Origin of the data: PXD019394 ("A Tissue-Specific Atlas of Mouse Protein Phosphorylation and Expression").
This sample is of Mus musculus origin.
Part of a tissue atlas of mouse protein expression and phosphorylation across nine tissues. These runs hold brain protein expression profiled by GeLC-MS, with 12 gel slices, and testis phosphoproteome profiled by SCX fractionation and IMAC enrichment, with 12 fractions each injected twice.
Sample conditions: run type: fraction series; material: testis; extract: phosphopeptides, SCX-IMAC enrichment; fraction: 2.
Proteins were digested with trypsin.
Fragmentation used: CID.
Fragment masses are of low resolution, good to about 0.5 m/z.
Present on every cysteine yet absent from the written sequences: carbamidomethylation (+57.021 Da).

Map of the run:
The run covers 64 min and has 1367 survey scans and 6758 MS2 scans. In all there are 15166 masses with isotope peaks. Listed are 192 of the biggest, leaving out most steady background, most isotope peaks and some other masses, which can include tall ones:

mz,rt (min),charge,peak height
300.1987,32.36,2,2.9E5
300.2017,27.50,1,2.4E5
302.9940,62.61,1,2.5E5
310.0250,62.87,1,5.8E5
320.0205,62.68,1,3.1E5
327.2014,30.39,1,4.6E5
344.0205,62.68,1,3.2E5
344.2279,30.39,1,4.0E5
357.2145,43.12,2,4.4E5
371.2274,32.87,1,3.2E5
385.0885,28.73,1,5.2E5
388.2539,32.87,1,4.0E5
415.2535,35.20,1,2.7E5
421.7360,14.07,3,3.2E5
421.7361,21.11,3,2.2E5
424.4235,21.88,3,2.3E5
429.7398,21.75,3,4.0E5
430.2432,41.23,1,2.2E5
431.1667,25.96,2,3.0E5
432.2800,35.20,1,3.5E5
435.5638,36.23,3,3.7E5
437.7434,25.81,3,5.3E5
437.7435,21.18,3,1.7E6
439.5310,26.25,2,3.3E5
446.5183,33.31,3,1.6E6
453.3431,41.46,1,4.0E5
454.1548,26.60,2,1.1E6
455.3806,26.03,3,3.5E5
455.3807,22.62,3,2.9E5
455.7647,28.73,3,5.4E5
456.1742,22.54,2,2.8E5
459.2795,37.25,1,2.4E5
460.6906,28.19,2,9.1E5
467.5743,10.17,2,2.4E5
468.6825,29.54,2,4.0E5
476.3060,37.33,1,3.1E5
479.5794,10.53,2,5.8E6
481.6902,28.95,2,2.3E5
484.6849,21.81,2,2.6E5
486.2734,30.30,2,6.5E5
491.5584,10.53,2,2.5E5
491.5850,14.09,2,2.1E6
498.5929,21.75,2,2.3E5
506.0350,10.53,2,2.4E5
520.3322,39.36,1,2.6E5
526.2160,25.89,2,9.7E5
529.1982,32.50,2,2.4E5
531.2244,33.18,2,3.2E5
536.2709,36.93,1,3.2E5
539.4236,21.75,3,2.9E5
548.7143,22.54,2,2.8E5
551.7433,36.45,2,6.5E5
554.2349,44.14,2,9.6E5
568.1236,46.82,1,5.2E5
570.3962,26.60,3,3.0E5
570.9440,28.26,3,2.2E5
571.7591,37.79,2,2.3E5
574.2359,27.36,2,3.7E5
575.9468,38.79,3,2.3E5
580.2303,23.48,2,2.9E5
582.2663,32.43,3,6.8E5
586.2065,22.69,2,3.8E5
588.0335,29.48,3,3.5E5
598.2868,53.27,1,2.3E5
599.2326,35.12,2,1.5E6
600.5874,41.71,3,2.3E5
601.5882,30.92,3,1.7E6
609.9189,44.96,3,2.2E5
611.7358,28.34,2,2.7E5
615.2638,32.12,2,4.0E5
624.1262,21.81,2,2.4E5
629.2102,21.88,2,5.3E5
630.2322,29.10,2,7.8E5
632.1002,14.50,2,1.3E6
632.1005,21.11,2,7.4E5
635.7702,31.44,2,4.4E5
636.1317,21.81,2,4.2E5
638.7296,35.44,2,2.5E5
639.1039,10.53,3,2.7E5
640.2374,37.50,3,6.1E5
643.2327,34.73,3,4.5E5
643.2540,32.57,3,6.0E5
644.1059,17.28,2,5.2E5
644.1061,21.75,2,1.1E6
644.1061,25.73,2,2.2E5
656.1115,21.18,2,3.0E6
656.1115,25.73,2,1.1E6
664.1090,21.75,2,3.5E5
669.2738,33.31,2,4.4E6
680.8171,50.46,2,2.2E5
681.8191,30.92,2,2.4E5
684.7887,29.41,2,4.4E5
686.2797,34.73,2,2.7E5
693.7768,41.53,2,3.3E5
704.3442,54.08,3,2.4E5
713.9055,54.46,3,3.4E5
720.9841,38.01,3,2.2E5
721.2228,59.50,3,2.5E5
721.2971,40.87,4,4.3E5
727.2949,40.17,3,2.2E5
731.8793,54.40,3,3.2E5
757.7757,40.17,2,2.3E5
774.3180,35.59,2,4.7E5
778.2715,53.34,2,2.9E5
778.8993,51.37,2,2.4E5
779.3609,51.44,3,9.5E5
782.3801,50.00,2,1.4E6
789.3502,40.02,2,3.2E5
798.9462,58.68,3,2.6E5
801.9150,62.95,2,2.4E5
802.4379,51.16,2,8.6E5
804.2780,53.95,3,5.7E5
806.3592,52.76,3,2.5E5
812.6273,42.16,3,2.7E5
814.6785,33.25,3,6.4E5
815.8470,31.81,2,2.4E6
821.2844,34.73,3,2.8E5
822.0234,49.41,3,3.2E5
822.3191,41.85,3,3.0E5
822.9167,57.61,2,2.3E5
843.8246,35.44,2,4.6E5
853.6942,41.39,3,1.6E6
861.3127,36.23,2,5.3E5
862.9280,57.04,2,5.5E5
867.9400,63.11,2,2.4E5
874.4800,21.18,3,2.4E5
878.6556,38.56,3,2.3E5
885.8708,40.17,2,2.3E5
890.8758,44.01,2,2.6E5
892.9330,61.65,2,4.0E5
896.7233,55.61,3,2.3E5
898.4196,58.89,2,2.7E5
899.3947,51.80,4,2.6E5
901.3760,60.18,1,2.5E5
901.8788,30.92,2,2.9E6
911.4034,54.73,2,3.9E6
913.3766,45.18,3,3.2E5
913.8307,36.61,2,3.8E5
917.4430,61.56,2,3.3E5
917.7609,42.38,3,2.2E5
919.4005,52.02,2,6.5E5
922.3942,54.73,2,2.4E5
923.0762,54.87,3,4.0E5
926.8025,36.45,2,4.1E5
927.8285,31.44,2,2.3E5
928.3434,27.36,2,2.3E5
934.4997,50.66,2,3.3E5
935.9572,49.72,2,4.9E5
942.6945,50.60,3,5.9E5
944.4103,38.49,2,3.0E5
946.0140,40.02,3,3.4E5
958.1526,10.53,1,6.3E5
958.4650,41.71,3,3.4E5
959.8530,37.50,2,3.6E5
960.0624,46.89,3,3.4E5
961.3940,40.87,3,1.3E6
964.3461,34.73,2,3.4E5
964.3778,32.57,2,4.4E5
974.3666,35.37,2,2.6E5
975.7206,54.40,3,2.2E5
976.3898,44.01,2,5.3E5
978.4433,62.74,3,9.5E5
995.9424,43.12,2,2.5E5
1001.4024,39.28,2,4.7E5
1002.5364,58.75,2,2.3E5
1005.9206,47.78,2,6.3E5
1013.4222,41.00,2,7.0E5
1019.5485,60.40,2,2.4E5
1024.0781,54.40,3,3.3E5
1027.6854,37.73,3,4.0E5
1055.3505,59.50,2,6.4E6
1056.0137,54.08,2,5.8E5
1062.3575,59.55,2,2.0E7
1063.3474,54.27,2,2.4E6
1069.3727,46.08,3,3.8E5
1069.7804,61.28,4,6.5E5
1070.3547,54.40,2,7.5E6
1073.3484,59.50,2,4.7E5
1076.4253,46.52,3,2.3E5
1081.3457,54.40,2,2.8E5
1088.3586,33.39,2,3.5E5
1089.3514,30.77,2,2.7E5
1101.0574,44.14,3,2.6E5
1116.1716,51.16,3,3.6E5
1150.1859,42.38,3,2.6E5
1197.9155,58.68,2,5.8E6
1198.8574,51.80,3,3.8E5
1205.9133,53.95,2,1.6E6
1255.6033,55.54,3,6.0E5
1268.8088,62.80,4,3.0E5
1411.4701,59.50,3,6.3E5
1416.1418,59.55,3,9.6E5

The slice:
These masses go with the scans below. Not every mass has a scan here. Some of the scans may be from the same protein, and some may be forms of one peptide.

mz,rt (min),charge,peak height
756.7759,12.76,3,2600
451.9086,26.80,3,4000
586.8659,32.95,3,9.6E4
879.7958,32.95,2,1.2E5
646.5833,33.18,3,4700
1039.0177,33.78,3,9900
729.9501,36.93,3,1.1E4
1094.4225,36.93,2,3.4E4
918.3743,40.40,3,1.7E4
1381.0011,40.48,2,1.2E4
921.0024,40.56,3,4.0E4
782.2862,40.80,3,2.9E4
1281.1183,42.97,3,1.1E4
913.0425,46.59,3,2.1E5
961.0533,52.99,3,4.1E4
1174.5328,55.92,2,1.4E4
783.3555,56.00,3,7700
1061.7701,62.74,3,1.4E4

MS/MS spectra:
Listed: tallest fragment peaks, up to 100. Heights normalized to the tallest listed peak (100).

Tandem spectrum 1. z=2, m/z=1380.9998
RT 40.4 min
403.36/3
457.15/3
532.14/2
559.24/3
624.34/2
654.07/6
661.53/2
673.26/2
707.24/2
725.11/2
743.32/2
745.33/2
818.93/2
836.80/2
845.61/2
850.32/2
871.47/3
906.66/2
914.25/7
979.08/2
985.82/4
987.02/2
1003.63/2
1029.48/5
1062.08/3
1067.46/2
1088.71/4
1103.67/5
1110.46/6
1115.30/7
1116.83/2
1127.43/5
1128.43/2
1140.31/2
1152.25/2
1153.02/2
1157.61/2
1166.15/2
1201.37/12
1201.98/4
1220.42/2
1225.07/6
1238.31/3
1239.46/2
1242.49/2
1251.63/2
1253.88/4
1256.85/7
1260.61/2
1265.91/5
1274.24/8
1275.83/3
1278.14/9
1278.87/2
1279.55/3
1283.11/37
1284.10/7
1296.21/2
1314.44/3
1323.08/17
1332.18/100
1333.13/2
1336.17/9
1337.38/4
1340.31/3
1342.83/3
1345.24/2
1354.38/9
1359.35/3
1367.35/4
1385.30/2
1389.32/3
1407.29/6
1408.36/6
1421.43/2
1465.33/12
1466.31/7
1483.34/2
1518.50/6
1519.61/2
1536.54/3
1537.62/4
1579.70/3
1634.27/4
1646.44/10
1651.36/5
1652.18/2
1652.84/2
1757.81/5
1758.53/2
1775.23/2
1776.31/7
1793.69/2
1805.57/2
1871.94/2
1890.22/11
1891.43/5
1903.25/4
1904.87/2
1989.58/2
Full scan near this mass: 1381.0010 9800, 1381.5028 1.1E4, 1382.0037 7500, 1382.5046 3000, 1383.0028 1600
Best candidate: TEEAGALAQDEYEEDS[+79.9663]S[+79.9663]DEEDIR
Match probability: 0.99
Marked peaks:
| m/z | ion |
|---|---|
| 654.07 | b7-H2O |
| 725.11 | b8-H2O |
| 1115.30 | b11 |
| 1201.37 | y20(2+) |
| 1225.07 | y9 |
| 1265.91 | y21(2+) |
| 1278.14 | b12 |
| 1332.18 | precursor-H3PO4(2+) |
| 1336.17 | y10-H2O |
| 1354.38 | y10 |
| 1385.30 | y11-H3PO4 |
| 1389.32 | b13-H2O |
| 1407.29 | b13 |
| 1408.36 | b13+i |
| 1465.33 | y11-H2O |
| 1518.50 | b14-H2O |
| 1519.61 | b14-H2O+i |
| 1536.54 | b14 |
| 1537.62 | b14+i |
| 1646.44 | y12 |
| 1651.36 | b15 |
| 1652.18 | b15+i |
| 1775.23 | y13 |
| 1890.22 | y14 |

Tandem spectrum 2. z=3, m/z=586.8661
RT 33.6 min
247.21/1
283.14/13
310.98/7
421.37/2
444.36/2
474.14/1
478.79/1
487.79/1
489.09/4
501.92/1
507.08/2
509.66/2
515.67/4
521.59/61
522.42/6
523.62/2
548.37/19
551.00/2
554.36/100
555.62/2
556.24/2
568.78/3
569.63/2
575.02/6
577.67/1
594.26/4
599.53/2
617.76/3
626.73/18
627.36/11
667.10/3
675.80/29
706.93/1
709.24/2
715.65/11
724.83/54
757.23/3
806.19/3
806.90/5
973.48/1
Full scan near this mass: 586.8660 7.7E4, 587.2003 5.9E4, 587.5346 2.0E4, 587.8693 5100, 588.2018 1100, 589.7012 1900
Best candidate: FYYSSGS[+79.9663]S[+79.9663]S[+79.9663]PTHAK
Match probability: 0.35
Alternative assignments: FYYSSGS[+79.9663]SS[+79.9663]PT[+79.9663]HAK, 0.20; FYYSSGSS[+79.9663]S[+79.9663]PT[+79.9663]HAK, 0.05; FYYSSGS[+79.9663]S[+79.9663]SPT[+79.9663]HAK, 0.05
The peaks do not settle the modification site.
Marked peaks for the first candidate:
| m/z | ion |
|---|---|
| 283.14 | a2 |
| 310.98 | b2 |
| 444.36 | y7(2+) |
| 551.00 | y10-H3PO4(2+) |
| 554.36 | precursor-H3PO4(3+) |
| 594.26 | y11-H3PO4(2+) |
| 675.80 | y12-H3PO4(2+) |
| 715.65 | y12-H2O(2+) |
| 724.83 | y12(2+) |
| 757.23 | y13-H3PO4(2+) |
| 806.19 | y13(2+) |

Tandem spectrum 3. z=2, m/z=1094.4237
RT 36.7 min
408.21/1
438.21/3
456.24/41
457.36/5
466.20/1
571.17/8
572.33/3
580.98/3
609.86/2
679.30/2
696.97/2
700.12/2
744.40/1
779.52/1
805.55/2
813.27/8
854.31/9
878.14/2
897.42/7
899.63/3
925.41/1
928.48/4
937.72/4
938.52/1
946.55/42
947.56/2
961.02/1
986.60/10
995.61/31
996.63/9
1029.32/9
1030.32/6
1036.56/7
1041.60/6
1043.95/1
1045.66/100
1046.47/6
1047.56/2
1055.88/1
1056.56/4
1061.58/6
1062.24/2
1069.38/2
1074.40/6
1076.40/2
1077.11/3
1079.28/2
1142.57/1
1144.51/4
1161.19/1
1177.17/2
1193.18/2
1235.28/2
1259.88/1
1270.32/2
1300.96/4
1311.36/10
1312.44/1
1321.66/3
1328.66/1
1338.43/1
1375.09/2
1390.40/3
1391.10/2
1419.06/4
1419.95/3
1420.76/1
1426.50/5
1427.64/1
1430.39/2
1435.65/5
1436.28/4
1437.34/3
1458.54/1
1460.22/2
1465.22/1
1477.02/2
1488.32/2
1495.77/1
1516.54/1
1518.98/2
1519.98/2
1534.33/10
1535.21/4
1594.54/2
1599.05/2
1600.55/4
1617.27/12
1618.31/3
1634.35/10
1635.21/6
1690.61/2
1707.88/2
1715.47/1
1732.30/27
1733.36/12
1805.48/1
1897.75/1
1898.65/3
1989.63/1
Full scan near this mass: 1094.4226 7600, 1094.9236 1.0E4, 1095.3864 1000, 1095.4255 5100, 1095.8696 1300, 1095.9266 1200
Best candidate: VVPSPDS[+79.9663]DS[+79.9663]DTDLEDPSPR
Match probability: 0.55
Alternative assignments: VVPS[+79.9663]PDSDS[+79.9663]DTDLEDPSPR, 0.40
The peaks do not settle the modification site.
Marked peaks for the first candidate:
| m/z | ion |
|---|---|
| 438.21 | y4-H2O |
| 456.24 | y4 |
| 457.36 | y4+i |
| 571.17 | y5 |
| 572.33 | y5+i |
| 700.12 | y6 |
| 813.27 | y7 |
| 854.31 | y15-H3PO4(2+) |
| 928.48 | y8 |
| 937.72 | y16-H2O(2+) |
| 946.55 | y16(2+) or y17-H3PO4(2+) |
| 986.60 | y17-H2O(2+) or y17-NH3(2+) |
| 995.61 | y17(2+) or y18-H3PO4(2+) |
| 1029.32 | y9 |
| 1030.32 | y9+i |
| 1045.66 | precursor-H3PO4(2+) |
| 1144.51 | y10 |
| 1311.36 | y11 |
| 1312.44 | y11+i |
| 1390.40 | b13-H3PO4 |
| 1426.50 | y12 |
| 1427.64 | y12+i |
| 1617.27 | b14 |
| 1618.31 | b14+i |
| 1634.35 | b15-H3PO4 |
| 1635.21 | b15-H3PO4+i |
| 1732.30 | b15 |
| 1733.36 | b15+i |
| 1898.65 | b17-H2O |

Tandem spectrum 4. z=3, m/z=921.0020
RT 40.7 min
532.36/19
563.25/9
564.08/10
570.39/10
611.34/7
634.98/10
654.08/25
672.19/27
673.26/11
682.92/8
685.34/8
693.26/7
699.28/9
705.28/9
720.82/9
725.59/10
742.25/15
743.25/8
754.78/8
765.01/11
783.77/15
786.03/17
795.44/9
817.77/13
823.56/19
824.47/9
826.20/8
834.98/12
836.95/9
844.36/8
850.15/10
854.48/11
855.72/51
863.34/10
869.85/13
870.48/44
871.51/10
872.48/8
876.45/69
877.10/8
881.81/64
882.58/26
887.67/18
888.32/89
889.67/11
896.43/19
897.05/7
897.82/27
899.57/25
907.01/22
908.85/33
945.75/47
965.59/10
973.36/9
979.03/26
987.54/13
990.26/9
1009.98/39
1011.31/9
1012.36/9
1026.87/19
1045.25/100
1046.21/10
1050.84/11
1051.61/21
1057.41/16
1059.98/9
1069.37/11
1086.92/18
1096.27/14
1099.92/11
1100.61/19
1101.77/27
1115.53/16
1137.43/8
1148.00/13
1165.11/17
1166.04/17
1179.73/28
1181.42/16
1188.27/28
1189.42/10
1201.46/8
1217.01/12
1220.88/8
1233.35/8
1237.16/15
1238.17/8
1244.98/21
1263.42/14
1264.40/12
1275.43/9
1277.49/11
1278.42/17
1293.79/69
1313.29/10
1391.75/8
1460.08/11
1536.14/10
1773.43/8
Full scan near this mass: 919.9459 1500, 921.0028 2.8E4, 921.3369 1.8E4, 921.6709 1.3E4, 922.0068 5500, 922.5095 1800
Best candidate: TEEAGALAQDEYEEDS[+79.9663]S[+79.9663]DEEDIR
Match probability: 0.98
Marked peaks:
| m/z | ion |
|---|---|
| 532.36 | y4 |
| 672.19 | b7 |
| 673.26 | b7+i |
| 693.26 | y11-H3PO4(2+) |
| 742.25 | y11(2+) |
| 826.20 | b15(2+) |
| 854.48 | b9-NH3 |
| 897.05 | y14-H3PO4(2+) |
| 945.75 | y14(2+) |
| 1009.98 | y15(2+) |
| 1045.25 | y16(2+) |
| 1050.84 | b18(2+) |
| 1101.77 | y17(2+) |
| 1115.53 | b11 or b19(2+) |
| 1137.43 | y18(2+) |
| 1201.46 | y20(2+) |
| 1244.98 | b22-H3PO4(2+) |
| 1278.42 | b12 |
| 1293.79 | b22(2+) |

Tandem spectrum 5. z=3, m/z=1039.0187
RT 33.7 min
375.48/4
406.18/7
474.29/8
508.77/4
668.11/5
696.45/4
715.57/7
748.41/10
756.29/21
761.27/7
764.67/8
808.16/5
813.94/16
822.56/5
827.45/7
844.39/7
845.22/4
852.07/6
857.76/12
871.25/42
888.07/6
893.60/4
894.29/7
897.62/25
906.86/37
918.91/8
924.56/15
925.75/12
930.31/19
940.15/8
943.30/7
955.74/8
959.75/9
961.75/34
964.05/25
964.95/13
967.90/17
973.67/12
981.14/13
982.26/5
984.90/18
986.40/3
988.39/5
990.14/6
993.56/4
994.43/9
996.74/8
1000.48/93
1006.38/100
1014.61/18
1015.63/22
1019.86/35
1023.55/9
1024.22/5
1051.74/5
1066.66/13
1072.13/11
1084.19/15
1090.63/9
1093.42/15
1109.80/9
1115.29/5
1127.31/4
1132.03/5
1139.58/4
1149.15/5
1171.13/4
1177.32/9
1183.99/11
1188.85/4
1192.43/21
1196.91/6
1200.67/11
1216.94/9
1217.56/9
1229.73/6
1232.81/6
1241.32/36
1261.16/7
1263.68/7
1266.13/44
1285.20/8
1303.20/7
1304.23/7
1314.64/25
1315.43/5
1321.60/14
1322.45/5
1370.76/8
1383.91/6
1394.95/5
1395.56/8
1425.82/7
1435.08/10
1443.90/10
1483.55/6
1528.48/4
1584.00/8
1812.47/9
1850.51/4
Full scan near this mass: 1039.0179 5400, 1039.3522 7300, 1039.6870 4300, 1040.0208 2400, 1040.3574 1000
Best candidate: EVEEFS[+79.9663]EEEDADDS[+79.9663]DDSEAEKQS[+79.9663]QK
Match probability: 0.45
Alternative assignments: EVEEFS[+79.9663]EEEDADDS[+79.9663]DDS[+79.9663]EAEKQSQK, 0.45; EVEEFS[+79.9663]EEEDADDSDDS[+79.9663]EAEKQS[+79.9663]QK, 0.10
The peaks do not settle the modification site.
Marked peaks for the first candidate:
| m/z | ion |
|---|---|
| 508.77 | y9-H3PO4(2+) |
| 696.45 | b12-H3PO4(2+) |
| 756.29 | y12(2+) |
| 813.94 | y13(2+) |
| 827.45 | y6 |
| 857.76 | y15-H3PO4(2+) |
| 871.25 | y14(2+) |
| 906.86 | y15(2+) |
| 930.31 | b7 |
| 1006.38 | precursor-H3PO4(3+) |
| 1019.86 | y17-H2O(2+) |
| 1093.42 | y18(2+) |
| 1109.80 | b18(2+) |
| 1192.43 | y20-H3PO4(2+) |
| 1241.32 | y20(2+) |
| 1266.13 | y21-H3PO4(2+) |
| 1394.95 | y23-H3PO4(2+) |
| 1435.08 | y23-H2O(2+) |
| 1443.90 | y23(2+) |
| 1528.48 | y13-H3PO4 |
| 1812.47 | y15 |

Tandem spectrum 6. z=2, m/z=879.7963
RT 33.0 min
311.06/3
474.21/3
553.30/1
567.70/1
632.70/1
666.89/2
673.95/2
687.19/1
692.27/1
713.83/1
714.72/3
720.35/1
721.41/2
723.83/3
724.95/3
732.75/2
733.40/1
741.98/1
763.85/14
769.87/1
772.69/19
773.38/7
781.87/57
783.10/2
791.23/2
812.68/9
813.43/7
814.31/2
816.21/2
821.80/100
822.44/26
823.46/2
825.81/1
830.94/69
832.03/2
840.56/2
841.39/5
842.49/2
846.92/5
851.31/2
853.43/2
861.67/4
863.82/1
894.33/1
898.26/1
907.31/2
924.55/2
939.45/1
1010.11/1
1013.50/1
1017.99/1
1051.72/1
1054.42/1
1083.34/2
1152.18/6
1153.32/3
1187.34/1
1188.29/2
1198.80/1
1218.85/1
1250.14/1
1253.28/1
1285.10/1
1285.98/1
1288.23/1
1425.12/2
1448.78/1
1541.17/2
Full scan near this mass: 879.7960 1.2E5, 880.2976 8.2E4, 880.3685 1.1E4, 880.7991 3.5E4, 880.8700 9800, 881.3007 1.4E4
Best candidate: FYYSSGS[+79.9663]S[+79.9663]S[+79.9663]PTHAK
Match probability: 0.25
Alternative assignments: FYYS[+79.9663]S[+79.9663]GSSS[+79.9663]PTHAK, 0.20; FYYSS[+79.9663]GS[+79.9663]SS[+79.9663]PTHAK, 0.05
The peaks do not settle the modification site.
Marked peaks for the first candidate:
| m/z | ion |
|---|---|
| 311.06 | b2 |
| 474.21 | b3 |
| 830.94 | precursor-H3PO4(2+) |
| 1187.34 | y11-H3PO4 |

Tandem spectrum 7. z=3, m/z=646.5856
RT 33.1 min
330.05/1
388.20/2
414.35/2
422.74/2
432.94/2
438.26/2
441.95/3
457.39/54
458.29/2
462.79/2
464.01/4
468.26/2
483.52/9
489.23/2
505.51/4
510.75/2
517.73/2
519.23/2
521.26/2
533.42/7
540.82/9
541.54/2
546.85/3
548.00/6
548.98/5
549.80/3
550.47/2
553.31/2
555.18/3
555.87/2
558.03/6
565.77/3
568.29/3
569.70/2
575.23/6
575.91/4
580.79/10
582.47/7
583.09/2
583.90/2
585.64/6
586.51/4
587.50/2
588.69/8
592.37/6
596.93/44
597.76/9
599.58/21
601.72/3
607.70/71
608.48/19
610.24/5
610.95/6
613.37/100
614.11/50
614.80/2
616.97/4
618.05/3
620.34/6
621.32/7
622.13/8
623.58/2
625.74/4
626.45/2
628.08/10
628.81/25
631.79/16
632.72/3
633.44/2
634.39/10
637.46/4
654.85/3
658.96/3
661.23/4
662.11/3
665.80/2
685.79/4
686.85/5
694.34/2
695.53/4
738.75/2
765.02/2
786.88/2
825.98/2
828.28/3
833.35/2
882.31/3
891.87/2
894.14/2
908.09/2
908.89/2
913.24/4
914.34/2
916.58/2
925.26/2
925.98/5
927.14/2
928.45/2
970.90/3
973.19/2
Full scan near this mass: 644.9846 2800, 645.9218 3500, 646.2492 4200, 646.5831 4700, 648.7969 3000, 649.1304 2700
Best candidate: not identified

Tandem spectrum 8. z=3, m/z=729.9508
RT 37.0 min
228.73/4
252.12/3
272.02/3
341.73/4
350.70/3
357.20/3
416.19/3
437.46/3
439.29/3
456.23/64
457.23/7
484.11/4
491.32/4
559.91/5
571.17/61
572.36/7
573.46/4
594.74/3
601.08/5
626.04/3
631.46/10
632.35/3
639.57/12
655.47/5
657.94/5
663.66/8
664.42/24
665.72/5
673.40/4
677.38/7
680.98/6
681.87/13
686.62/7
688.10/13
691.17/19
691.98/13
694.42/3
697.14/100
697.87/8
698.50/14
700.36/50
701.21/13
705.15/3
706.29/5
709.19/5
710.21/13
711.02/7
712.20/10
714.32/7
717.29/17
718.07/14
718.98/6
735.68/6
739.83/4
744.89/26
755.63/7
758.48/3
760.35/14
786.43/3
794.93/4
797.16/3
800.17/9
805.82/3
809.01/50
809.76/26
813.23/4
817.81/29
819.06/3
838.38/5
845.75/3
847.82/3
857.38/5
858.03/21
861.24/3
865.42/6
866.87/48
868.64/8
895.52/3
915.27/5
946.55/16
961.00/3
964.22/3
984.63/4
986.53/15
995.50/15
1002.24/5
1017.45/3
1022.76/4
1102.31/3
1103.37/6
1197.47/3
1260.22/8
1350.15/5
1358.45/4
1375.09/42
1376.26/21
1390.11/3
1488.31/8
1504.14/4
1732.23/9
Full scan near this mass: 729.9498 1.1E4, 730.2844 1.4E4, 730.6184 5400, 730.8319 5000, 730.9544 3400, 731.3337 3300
Best candidate: VVPSPDSDS[+79.9663]DT[+79.9663]DLEDPSPR
Match probability: 0.55
Alternative assignments: VVPSPDS[+79.9663]DSDT[+79.9663]DLEDPSPR, 0.10; VVPSPDS[+79.9663]DS[+79.9663]DTDLEDPSPR, 0.10; VVPS[+79.9663]PDSDSDT[+79.9663]DLEDPSPR, 0.10
The peaks do not settle the modification site.
Marked peaks for the first candidate:
| m/z | ion |
|---|---|
| 272.02 | y2 |
| 456.23 | y4 |
| 457.23 | y4+i |
| 491.32 | b10-H3PO4(2+) |
| 571.17 | y5 |
| 572.36 | y5+i |
| 639.57 | b12-H3PO4(2+) |
| 664.42 | b7-H2O |
| 688.10 | b12(2+) |
| 697.14 | precursor-H3PO4(3+) |
| 700.36 | y6 |
| 701.21 | y6+i |
| 744.89 | b13(2+) or y12-H2O(2+) |
| 760.35 | b14-H3PO4(2+) |
| 800.17 | b14-H2O(2+) |
| 805.82 | y14-H3PO4(2+) |
| 809.01 | b14(2+) |
| 813.23 | y7 |
| 817.81 | b15-H3PO4(2+) |
| 858.03 | b15-H2O(2+) |
| 866.87 | b15(2+) |
| 915.27 | b16(2+) |
| 946.55 | y17-H3PO4(2+) or y16(2+) |
| 964.22 | b9 |
| 986.53 | y17-H2O(2+) |
| 995.50 | y17(2+) |
| 1260.22 | b11 |
| 1375.09 | b12 |
| 1376.26 | b12+i |

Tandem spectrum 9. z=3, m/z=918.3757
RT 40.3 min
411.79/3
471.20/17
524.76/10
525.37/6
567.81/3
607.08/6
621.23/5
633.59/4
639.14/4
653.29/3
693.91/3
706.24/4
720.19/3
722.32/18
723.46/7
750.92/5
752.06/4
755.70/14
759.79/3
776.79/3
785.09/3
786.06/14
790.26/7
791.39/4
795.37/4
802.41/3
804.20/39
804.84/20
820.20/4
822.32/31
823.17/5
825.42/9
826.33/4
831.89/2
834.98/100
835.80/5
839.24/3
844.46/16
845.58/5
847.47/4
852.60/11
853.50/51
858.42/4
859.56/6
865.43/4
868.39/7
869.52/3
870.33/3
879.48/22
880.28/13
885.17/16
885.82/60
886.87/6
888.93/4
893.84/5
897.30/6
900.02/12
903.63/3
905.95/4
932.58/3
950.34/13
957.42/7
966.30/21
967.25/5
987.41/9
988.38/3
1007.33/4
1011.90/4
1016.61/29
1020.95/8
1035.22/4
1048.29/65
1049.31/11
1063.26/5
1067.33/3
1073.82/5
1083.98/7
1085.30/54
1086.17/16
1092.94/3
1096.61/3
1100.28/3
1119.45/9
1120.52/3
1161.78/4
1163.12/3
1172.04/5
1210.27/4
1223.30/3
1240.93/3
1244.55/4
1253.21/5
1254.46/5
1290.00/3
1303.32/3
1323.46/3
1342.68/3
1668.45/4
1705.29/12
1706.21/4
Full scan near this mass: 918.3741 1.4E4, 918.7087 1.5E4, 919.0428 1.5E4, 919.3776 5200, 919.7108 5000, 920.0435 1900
Best candidate: SRS[+79.9663]PVDS[+79.9663]PVPASM[+15.9949]FAPEPSS[+79.9663]PGAAR
Match probability: 0.70
Alternative assignments: SRS[+79.9663]PVDS[+79.9663]PVPASM[+15.9949]FAPEPS[+79.9663]SPGAAR, 0.15; S[+79.9663]RSPVDS[+79.9663]PVPASM[+15.9949]FAPEPSS[+79.9663]PGAAR, 0.10
The peaks do not settle the modification site.
Marked peaks for the first candidate:
| m/z | ion |
|---|---|
| 471.20 | y5 |
| 524.76 | y10(2+) |
| 607.08 | b5 |
| 722.32 | b6 |
| 723.46 | b6+i |
| 750.92 | y14(2+) |
| 786.06 | y16-H3PO4(2+) or y15(2+) |
| 804.84 | b15-H3PO4(2+) |
| 822.32 | y8 |
| 823.17 | y8+i |
| 834.98 | y16(2+) |
| 844.46 | b15-H2O(2+) |
| 853.50 | b15(2+) |
| 885.82 | precursor-H3PO4(3+) |
| 950.34 | y10-H3PO4 |
| 966.30 | b17(2+) or b18-H3PO4(2+) |
| 987.41 | b9-H3PO4 |
| 988.38 | b9-H3PO4+i |
| 1016.61 | y19(2+) |
| 1048.29 | y10 |
| 1049.31 | y10+i |
| 1067.33 | b9-H2O |
| 1073.82 | y20(2+) |
| 1085.30 | b9 |
| 1086.17 | b9+i |
| 1092.94 | b20-H3PO4(2+) |
| 1119.45 | y11 |
| 1120.52 | y11+i |
| 1172.04 | y22(2+) |
| 1240.93 | b24-H3PO4(2+) |
| 1254.46 | b23(2+) |
| 1290.00 | b24(2+) |

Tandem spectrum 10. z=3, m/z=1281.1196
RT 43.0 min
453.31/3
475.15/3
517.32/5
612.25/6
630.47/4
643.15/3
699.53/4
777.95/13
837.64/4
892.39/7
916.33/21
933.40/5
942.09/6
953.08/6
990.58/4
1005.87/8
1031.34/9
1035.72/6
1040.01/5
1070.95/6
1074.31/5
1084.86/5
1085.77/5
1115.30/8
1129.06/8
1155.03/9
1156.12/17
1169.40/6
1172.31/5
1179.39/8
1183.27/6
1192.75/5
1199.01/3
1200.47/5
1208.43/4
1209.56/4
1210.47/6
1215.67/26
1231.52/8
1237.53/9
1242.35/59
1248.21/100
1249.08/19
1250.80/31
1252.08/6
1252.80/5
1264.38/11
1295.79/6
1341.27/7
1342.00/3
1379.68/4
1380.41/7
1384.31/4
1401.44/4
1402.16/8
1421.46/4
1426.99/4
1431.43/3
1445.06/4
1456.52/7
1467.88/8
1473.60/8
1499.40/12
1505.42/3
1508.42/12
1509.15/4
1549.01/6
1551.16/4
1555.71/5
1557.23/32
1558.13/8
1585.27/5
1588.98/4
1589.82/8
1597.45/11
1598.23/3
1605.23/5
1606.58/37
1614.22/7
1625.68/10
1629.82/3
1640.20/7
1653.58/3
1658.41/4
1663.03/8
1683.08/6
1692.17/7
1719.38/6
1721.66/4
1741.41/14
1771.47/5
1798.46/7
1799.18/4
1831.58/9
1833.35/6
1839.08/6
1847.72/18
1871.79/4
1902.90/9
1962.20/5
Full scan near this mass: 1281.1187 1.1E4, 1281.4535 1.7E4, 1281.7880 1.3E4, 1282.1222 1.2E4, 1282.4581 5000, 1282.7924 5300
Best candidate: MAGQEIPEEGREVEEFS[+79.9663]EEEDADDS[+79.9663]DDS[+79.9663]EAEK
Match probability: 0.95
Marked peaks:
| m/z | ion |
|---|---|
| 517.32 | b5 |
| 612.25 | b6-H2O |
| 630.47 | b6 |
| 643.15 | y5 |
| 916.33 | b16(2+) |
| 1005.87 | y16(2+) |
| 1129.06 | b19(2+) |
| 1155.03 | y9 |
| 1172.31 | y10-H3PO4 |
| 1237.53 | b22-H3PO4(2+) or y31(3+) |
| 1242.35 | b21-H2O(2+) or b21-NH3(2+) |
| 1248.21 | precursor-H3PO4(3+) |
| 1250.80 | b21(2+) |
| 1341.27 | y11 |
| 1456.52 | y12 |
| 1509.15 | y25-H3PO4(2+) |
| 1551.16 | b27-H3PO4(2+) |
| 1555.71 | b14 |
| 1597.45 | y26-H2O(2+) |
| 1606.58 | y26(2+) |
| 1614.22 | y27-H3PO4(2+) |
| 1663.03 | y27(2+) |
| 1799.18 | b31-H3PO4(2+) |
| 1831.58 | b16 |

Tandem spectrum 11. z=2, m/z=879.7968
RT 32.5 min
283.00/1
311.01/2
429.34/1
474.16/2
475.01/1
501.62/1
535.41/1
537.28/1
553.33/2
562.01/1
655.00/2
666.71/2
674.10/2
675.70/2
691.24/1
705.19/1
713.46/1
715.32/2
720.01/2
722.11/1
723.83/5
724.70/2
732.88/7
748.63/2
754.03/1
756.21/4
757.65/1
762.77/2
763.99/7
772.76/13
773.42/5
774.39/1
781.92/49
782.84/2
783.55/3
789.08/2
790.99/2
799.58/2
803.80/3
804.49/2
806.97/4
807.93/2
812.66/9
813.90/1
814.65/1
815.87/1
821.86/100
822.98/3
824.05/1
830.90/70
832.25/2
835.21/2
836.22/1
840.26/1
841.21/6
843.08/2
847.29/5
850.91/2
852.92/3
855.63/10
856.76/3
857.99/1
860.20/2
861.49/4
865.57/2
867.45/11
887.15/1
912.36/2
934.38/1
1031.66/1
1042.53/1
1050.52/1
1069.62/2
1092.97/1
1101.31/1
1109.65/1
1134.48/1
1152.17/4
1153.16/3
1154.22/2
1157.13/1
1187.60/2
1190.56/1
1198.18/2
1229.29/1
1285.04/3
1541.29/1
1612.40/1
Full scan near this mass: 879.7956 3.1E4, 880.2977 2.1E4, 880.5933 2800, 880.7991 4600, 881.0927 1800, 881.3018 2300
Best candidate: FYYSSGS[+79.9663]S[+79.9663]S[+79.9663]PTHAK
Match probability: 0.40
Alternative assignments: FYYSS[+79.9663]GSS[+79.9663]S[+79.9663]PTHAK, 0.15; FYYSSGS[+79.9663]SS[+79.9663]PT[+79.9663]HAK, 0.05; FYYS[+79.9663]SGSS[+79.9663]S[+79.9663]PTHAK, 0.05
The peaks do not settle the modification site.
Marked peaks for the first candidate:
| m/z | ion |
|---|---|
| 830.90 | precursor-H3PO4(2+) |
| 1187.60 | y11-H3PO4 |

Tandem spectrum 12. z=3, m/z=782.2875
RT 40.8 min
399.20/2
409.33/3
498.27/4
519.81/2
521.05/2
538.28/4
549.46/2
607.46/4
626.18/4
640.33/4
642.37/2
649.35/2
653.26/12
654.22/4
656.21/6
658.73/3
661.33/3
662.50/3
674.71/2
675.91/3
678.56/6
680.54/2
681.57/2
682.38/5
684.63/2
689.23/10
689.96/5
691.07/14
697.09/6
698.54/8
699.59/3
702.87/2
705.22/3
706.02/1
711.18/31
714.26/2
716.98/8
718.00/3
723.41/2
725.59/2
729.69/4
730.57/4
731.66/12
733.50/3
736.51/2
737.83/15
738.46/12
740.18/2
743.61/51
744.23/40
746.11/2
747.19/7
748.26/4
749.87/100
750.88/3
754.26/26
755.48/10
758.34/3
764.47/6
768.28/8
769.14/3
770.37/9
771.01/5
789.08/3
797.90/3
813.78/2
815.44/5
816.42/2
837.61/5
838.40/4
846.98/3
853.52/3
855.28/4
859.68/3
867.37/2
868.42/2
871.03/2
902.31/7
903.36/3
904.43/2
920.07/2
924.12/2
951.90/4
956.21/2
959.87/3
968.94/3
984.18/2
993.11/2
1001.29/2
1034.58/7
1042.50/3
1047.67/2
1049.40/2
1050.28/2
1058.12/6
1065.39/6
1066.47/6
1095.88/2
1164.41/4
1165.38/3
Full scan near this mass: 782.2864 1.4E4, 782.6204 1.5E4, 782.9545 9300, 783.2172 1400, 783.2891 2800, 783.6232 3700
Best candidate: ASSVS[+79.9663]KQS[+79.9663]SCES[+79.9663]ITDEFSR
Match probability: 0.40
Alternative assignments: ASSVS[+79.9663]KQSS[+79.9663]CES[+79.9663]ITDEFSR, 0.25; ASS[+79.9663]VSKQS[+79.9663]SCES[+79.9663]ITDEFSR, 0.10; AS[+79.9663]SVSKQS[+79.9663]SCES[+79.9663]ITDEFSR, 0.05
The peaks do not settle the modification site.
Marked peaks for the first candidate:
| m/z | ion |
|---|---|
| 409.33 | y3 |
| 538.28 | y4 |
| 640.33 | b6 |
| 653.26 | y5 |
| 654.22 | y5+i |
| 691.07 | b12-H3PO4(2+) |
| 749.87 | precursor-H3PO4(3+) |
| 754.26 | y6 |
| 768.28 | b7 |
| 769.14 | b7+i |
| 797.90 | b14-H3PO4(2+) |
| 855.28 | b15-H3PO4(2+) |
| 867.37 | y7 |

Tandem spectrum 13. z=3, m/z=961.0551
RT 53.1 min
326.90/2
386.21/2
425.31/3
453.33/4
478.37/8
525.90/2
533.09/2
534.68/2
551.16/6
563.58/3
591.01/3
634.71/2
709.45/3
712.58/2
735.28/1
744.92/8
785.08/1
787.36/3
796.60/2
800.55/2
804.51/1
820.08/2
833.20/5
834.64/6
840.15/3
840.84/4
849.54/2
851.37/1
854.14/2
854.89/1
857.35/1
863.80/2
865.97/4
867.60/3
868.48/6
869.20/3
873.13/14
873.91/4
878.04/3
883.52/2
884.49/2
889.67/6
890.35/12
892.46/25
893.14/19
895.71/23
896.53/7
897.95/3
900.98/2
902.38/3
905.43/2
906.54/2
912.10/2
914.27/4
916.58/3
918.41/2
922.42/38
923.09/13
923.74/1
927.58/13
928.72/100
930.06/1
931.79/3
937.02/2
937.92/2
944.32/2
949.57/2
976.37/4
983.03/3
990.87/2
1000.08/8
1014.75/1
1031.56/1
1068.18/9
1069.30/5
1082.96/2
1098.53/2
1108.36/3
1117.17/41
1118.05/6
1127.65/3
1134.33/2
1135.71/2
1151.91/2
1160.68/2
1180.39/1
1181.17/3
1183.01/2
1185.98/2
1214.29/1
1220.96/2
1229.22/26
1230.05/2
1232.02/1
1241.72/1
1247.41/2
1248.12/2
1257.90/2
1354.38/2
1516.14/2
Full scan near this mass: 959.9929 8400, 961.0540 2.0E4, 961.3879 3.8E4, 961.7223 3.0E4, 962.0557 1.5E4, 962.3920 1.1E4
Best candidate: S[+79.9663]PCGS[+79.9663]PGQS[+79.9663]PPTGYSILSPAHFSGPR
Match probability: 0.95
Marked peaks:
| m/z | ion |
|---|---|
| 551.16 | b5-H3PO4 |
| 744.92 | y14(2+) |
| 833.20 | b8-H3PO4 |
| 868.48 | y8 |
| 873.13 | y24(3+) or y25-H3PO4(3+) |
| 892.46 | y17(2+) |
| 914.27 | b8-NH3 |
| 928.72 | precursor-H3PO4(3+) |
| 1117.17 | y21(2+) |
| 1229.22 | y23(2+) |

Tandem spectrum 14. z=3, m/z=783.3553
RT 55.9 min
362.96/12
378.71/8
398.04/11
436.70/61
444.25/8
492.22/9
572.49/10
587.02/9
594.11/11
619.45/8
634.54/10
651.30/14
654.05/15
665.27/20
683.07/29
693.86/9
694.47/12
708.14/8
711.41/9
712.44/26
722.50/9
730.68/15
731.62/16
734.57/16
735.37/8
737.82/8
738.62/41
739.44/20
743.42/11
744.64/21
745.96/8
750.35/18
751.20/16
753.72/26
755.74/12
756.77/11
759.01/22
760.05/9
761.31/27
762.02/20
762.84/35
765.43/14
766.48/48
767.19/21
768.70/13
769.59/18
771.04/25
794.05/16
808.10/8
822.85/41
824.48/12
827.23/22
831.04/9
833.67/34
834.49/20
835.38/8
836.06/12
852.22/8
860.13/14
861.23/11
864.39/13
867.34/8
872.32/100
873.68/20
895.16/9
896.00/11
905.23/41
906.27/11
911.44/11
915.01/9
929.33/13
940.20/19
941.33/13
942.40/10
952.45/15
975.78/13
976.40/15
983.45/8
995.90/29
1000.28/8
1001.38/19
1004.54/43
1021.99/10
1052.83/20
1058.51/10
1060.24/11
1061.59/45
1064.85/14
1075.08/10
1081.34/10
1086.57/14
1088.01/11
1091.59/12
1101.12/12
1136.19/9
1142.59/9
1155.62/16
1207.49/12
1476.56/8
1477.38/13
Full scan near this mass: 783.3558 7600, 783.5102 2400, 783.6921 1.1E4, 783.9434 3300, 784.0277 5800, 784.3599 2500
Best candidate: [+42.0106]-ALNGADVDDFTWEPPTEAETK
Match probability: 0.85
Marked peaks:
| m/z | ion |
|---|---|
| 436.70 | y8(2+) |
| 665.27 | b7-H2O or b12-H2O(2+) |
| 738.62 | b13(2+) |
| 833.67 | y14(2+) |
| 836.06 | b15(2+) |
| 872.32 | y8 |
| 983.45 | y9-H2O |
| 1001.38 | y9 |
| 1004.54 | y18(2+) |
| 1061.59 | y19(2+) |
| 1476.56 | b13 |

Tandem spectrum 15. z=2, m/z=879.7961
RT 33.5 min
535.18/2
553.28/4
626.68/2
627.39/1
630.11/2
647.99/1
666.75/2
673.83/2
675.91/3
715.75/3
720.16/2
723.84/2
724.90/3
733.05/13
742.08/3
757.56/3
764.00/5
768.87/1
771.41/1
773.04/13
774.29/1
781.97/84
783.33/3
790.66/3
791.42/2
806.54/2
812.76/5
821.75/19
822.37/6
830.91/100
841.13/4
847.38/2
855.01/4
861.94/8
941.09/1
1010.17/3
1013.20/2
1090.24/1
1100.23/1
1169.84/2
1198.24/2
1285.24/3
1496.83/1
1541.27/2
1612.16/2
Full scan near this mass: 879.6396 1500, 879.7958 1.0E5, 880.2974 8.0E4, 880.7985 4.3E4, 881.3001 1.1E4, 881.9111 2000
Best candidate: FYYSSGS[+79.9663]S[+79.9663]S[+79.9663]PTHAK
Match probability: 0.55
Alternative assignments: FYYSS[+79.9663]GSS[+79.9663]S[+79.9663]PTHAK, 0.25; FYYSS[+79.9663]GS[+79.9663]SS[+79.9663]PTHAK, 0.05
The peaks do not settle the modification site.
Marked peaks for the first candidate:
| m/z | ion |
|---|---|
| 553.28 | y5 |
| 675.91 | y12-H3PO4(2+) |
| 715.75 | y12-H2O(2+) |
| 720.16 | y6 |
| 724.90 | y12(2+) |
| 774.29 | b7-H3PO4 |
| 830.91 | precursor-H3PO4(2+) |
| 941.09 | b8-H3PO4 |
| 1013.20 | y9-H3PO4 |
| 1100.23 | y10-H3PO4 |

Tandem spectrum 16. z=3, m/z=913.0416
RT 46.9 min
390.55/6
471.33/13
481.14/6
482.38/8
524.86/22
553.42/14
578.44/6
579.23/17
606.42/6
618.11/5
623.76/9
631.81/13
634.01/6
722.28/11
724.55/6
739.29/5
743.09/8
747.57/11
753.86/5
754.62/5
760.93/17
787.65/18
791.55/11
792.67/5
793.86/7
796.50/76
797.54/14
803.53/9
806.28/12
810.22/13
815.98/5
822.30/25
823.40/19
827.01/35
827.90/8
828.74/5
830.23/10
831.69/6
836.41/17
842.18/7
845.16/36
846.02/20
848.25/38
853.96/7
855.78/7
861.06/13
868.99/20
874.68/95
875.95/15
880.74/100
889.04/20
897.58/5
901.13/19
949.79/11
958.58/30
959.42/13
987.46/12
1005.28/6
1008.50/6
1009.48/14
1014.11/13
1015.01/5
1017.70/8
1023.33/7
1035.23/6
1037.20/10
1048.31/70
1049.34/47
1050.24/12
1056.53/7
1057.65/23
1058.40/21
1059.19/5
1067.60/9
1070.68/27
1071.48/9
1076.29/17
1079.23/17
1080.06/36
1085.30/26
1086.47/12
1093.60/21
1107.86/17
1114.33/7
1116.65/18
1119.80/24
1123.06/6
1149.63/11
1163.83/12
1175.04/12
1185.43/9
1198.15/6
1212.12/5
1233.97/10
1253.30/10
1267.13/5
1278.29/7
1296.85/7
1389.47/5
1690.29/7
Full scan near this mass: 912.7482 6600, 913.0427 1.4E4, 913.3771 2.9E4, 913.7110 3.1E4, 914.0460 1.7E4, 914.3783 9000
Best candidate: SRS[+79.9663]PVDS[+79.9663]PVPASMFAPEPSS[+79.9663]PGAAR
Match probability: 0.70
Alternative assignments: S[+79.9663]RSPVDS[+79.9663]PVPASMFAPEPSS[+79.9663]PGAAR, 0.10; SRS[+79.9663]PVDS[+79.9663]PVPASMFAPEPS[+79.9663]SPGAAR, 0.10
The peaks do not settle the modification site.
Marked peaks for the first candidate:
| m/z | ion |
|---|---|
| 524.86 | y10(2+) |
| 578.44 | b11-H3PO4(2+) |
| 722.28 | b6 |
| 760.93 | b14-H3PO4(2+) |
| 796.50 | b15-H3PO4(2+) |
| 810.22 | b14(2+) |
| 822.30 | y8 |
| 827.01 | y16(2+) |
| 836.41 | b15-H2O(2+) |
| 845.16 | b15(2+) |
| 875.95 | y18-H3PO4(2+) |
| 880.74 | precursor-H3PO4(3+) |
| 949.79 | b17-NH3(2+) or b17-H2O(2+) |
| 958.58 | b17(2+) |
| 1008.50 | y19(2+) |
| 1048.31 | y10 |
| 1049.34 | y10+i |
| 1085.30 | b9 |
| 1086.47 | b9+i |
| 1163.83 | y22(2+) |
| 1253.30 | b11 |

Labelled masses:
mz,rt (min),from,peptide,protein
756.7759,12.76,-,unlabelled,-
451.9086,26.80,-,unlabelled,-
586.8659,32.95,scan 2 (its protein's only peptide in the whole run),FYYSSGS[+79.9663]S[+79.9663]S[+79.9663]PTHAK (only a guess),"Cldn11, if the peptide is right (rests on one peptide)"
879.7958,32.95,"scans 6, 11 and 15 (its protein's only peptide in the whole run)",FYYSSGS[+79.9663]S[+79.9663]S[+79.9663]PTHAK (site uncertain),Cldn11 (rests on one peptide)
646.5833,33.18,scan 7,unlabelled,-
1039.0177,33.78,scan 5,EVEEFS[+79.9663]EEEDADDS[+79.9663]DDSEAEKQS[+79.9663]QK (site uncertain),Wbp11
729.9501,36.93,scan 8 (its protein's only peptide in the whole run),VVPSPDSDS[+79.9663]DT[+79.9663]DLEDPSPR (site uncertain),Mlxipl (rests on one peptide)
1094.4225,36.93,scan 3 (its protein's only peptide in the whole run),VVPSPDS[+79.9663]DS[+79.9663]DTDLEDPSPR (site uncertain),Mlxipl (rests on one peptide)
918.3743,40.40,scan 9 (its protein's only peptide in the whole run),SRS[+79.9663]PVDS[+79.9663]PVPASM[+15.9949]FAPEPSS[+79.9663]PGAAR (site uncertain),Gtpbp1 (rests on one peptide)
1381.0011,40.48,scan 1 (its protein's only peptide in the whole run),TEEAGALAQDEYEEDS[+79.9663]S[+79.9663]DEEDIR,Bop1 (rests on one peptide)
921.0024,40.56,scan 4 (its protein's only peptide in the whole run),TEEAGALAQDEYEEDS[+79.9663]S[+79.9663]DEEDIR,Bop1 (rests on one peptide)
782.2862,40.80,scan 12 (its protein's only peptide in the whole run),ASSVS[+79.9663]KQS[+79.9663]SCES[+79.9663]ITDEFSR (only a guess),"Sphkap, if the peptide is right (rests on one peptide)"
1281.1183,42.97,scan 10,MAGQEIPEEGREVEEFS[+79.9663]EEEDADDS[+79.9663]DDS[+79.9663]EAEK,Wbp11
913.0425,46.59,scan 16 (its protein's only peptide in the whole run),SRS[+79.9663]PVDS[+79.9663]PVPASMFAPEPSS[+79.9663]PGAAR (site uncertain),Gtpbp1 (rests on one peptide)
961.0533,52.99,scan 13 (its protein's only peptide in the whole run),S[+79.9663]PCGS[+79.9663]PGQS[+79.9663]PPTGYSILSPAHFSGPR,Heca (rests on one peptide)
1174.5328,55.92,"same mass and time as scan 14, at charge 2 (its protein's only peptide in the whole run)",[+42.0106]-ALNGADVDDFTWEPPTEAETK,Znrd2 (rests on one peptide)
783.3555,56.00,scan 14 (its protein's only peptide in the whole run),[+42.0106]-ALNGADVDDFTWEPPTEAETK,Znrd2 (rests on one peptide)
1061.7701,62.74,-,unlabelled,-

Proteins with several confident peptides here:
- Scans 5 and 10: 2 peptides of WW domain-binding protein 11 (Wbp11, Q923D5). These scans cover residues 337-372 of its 641 residues.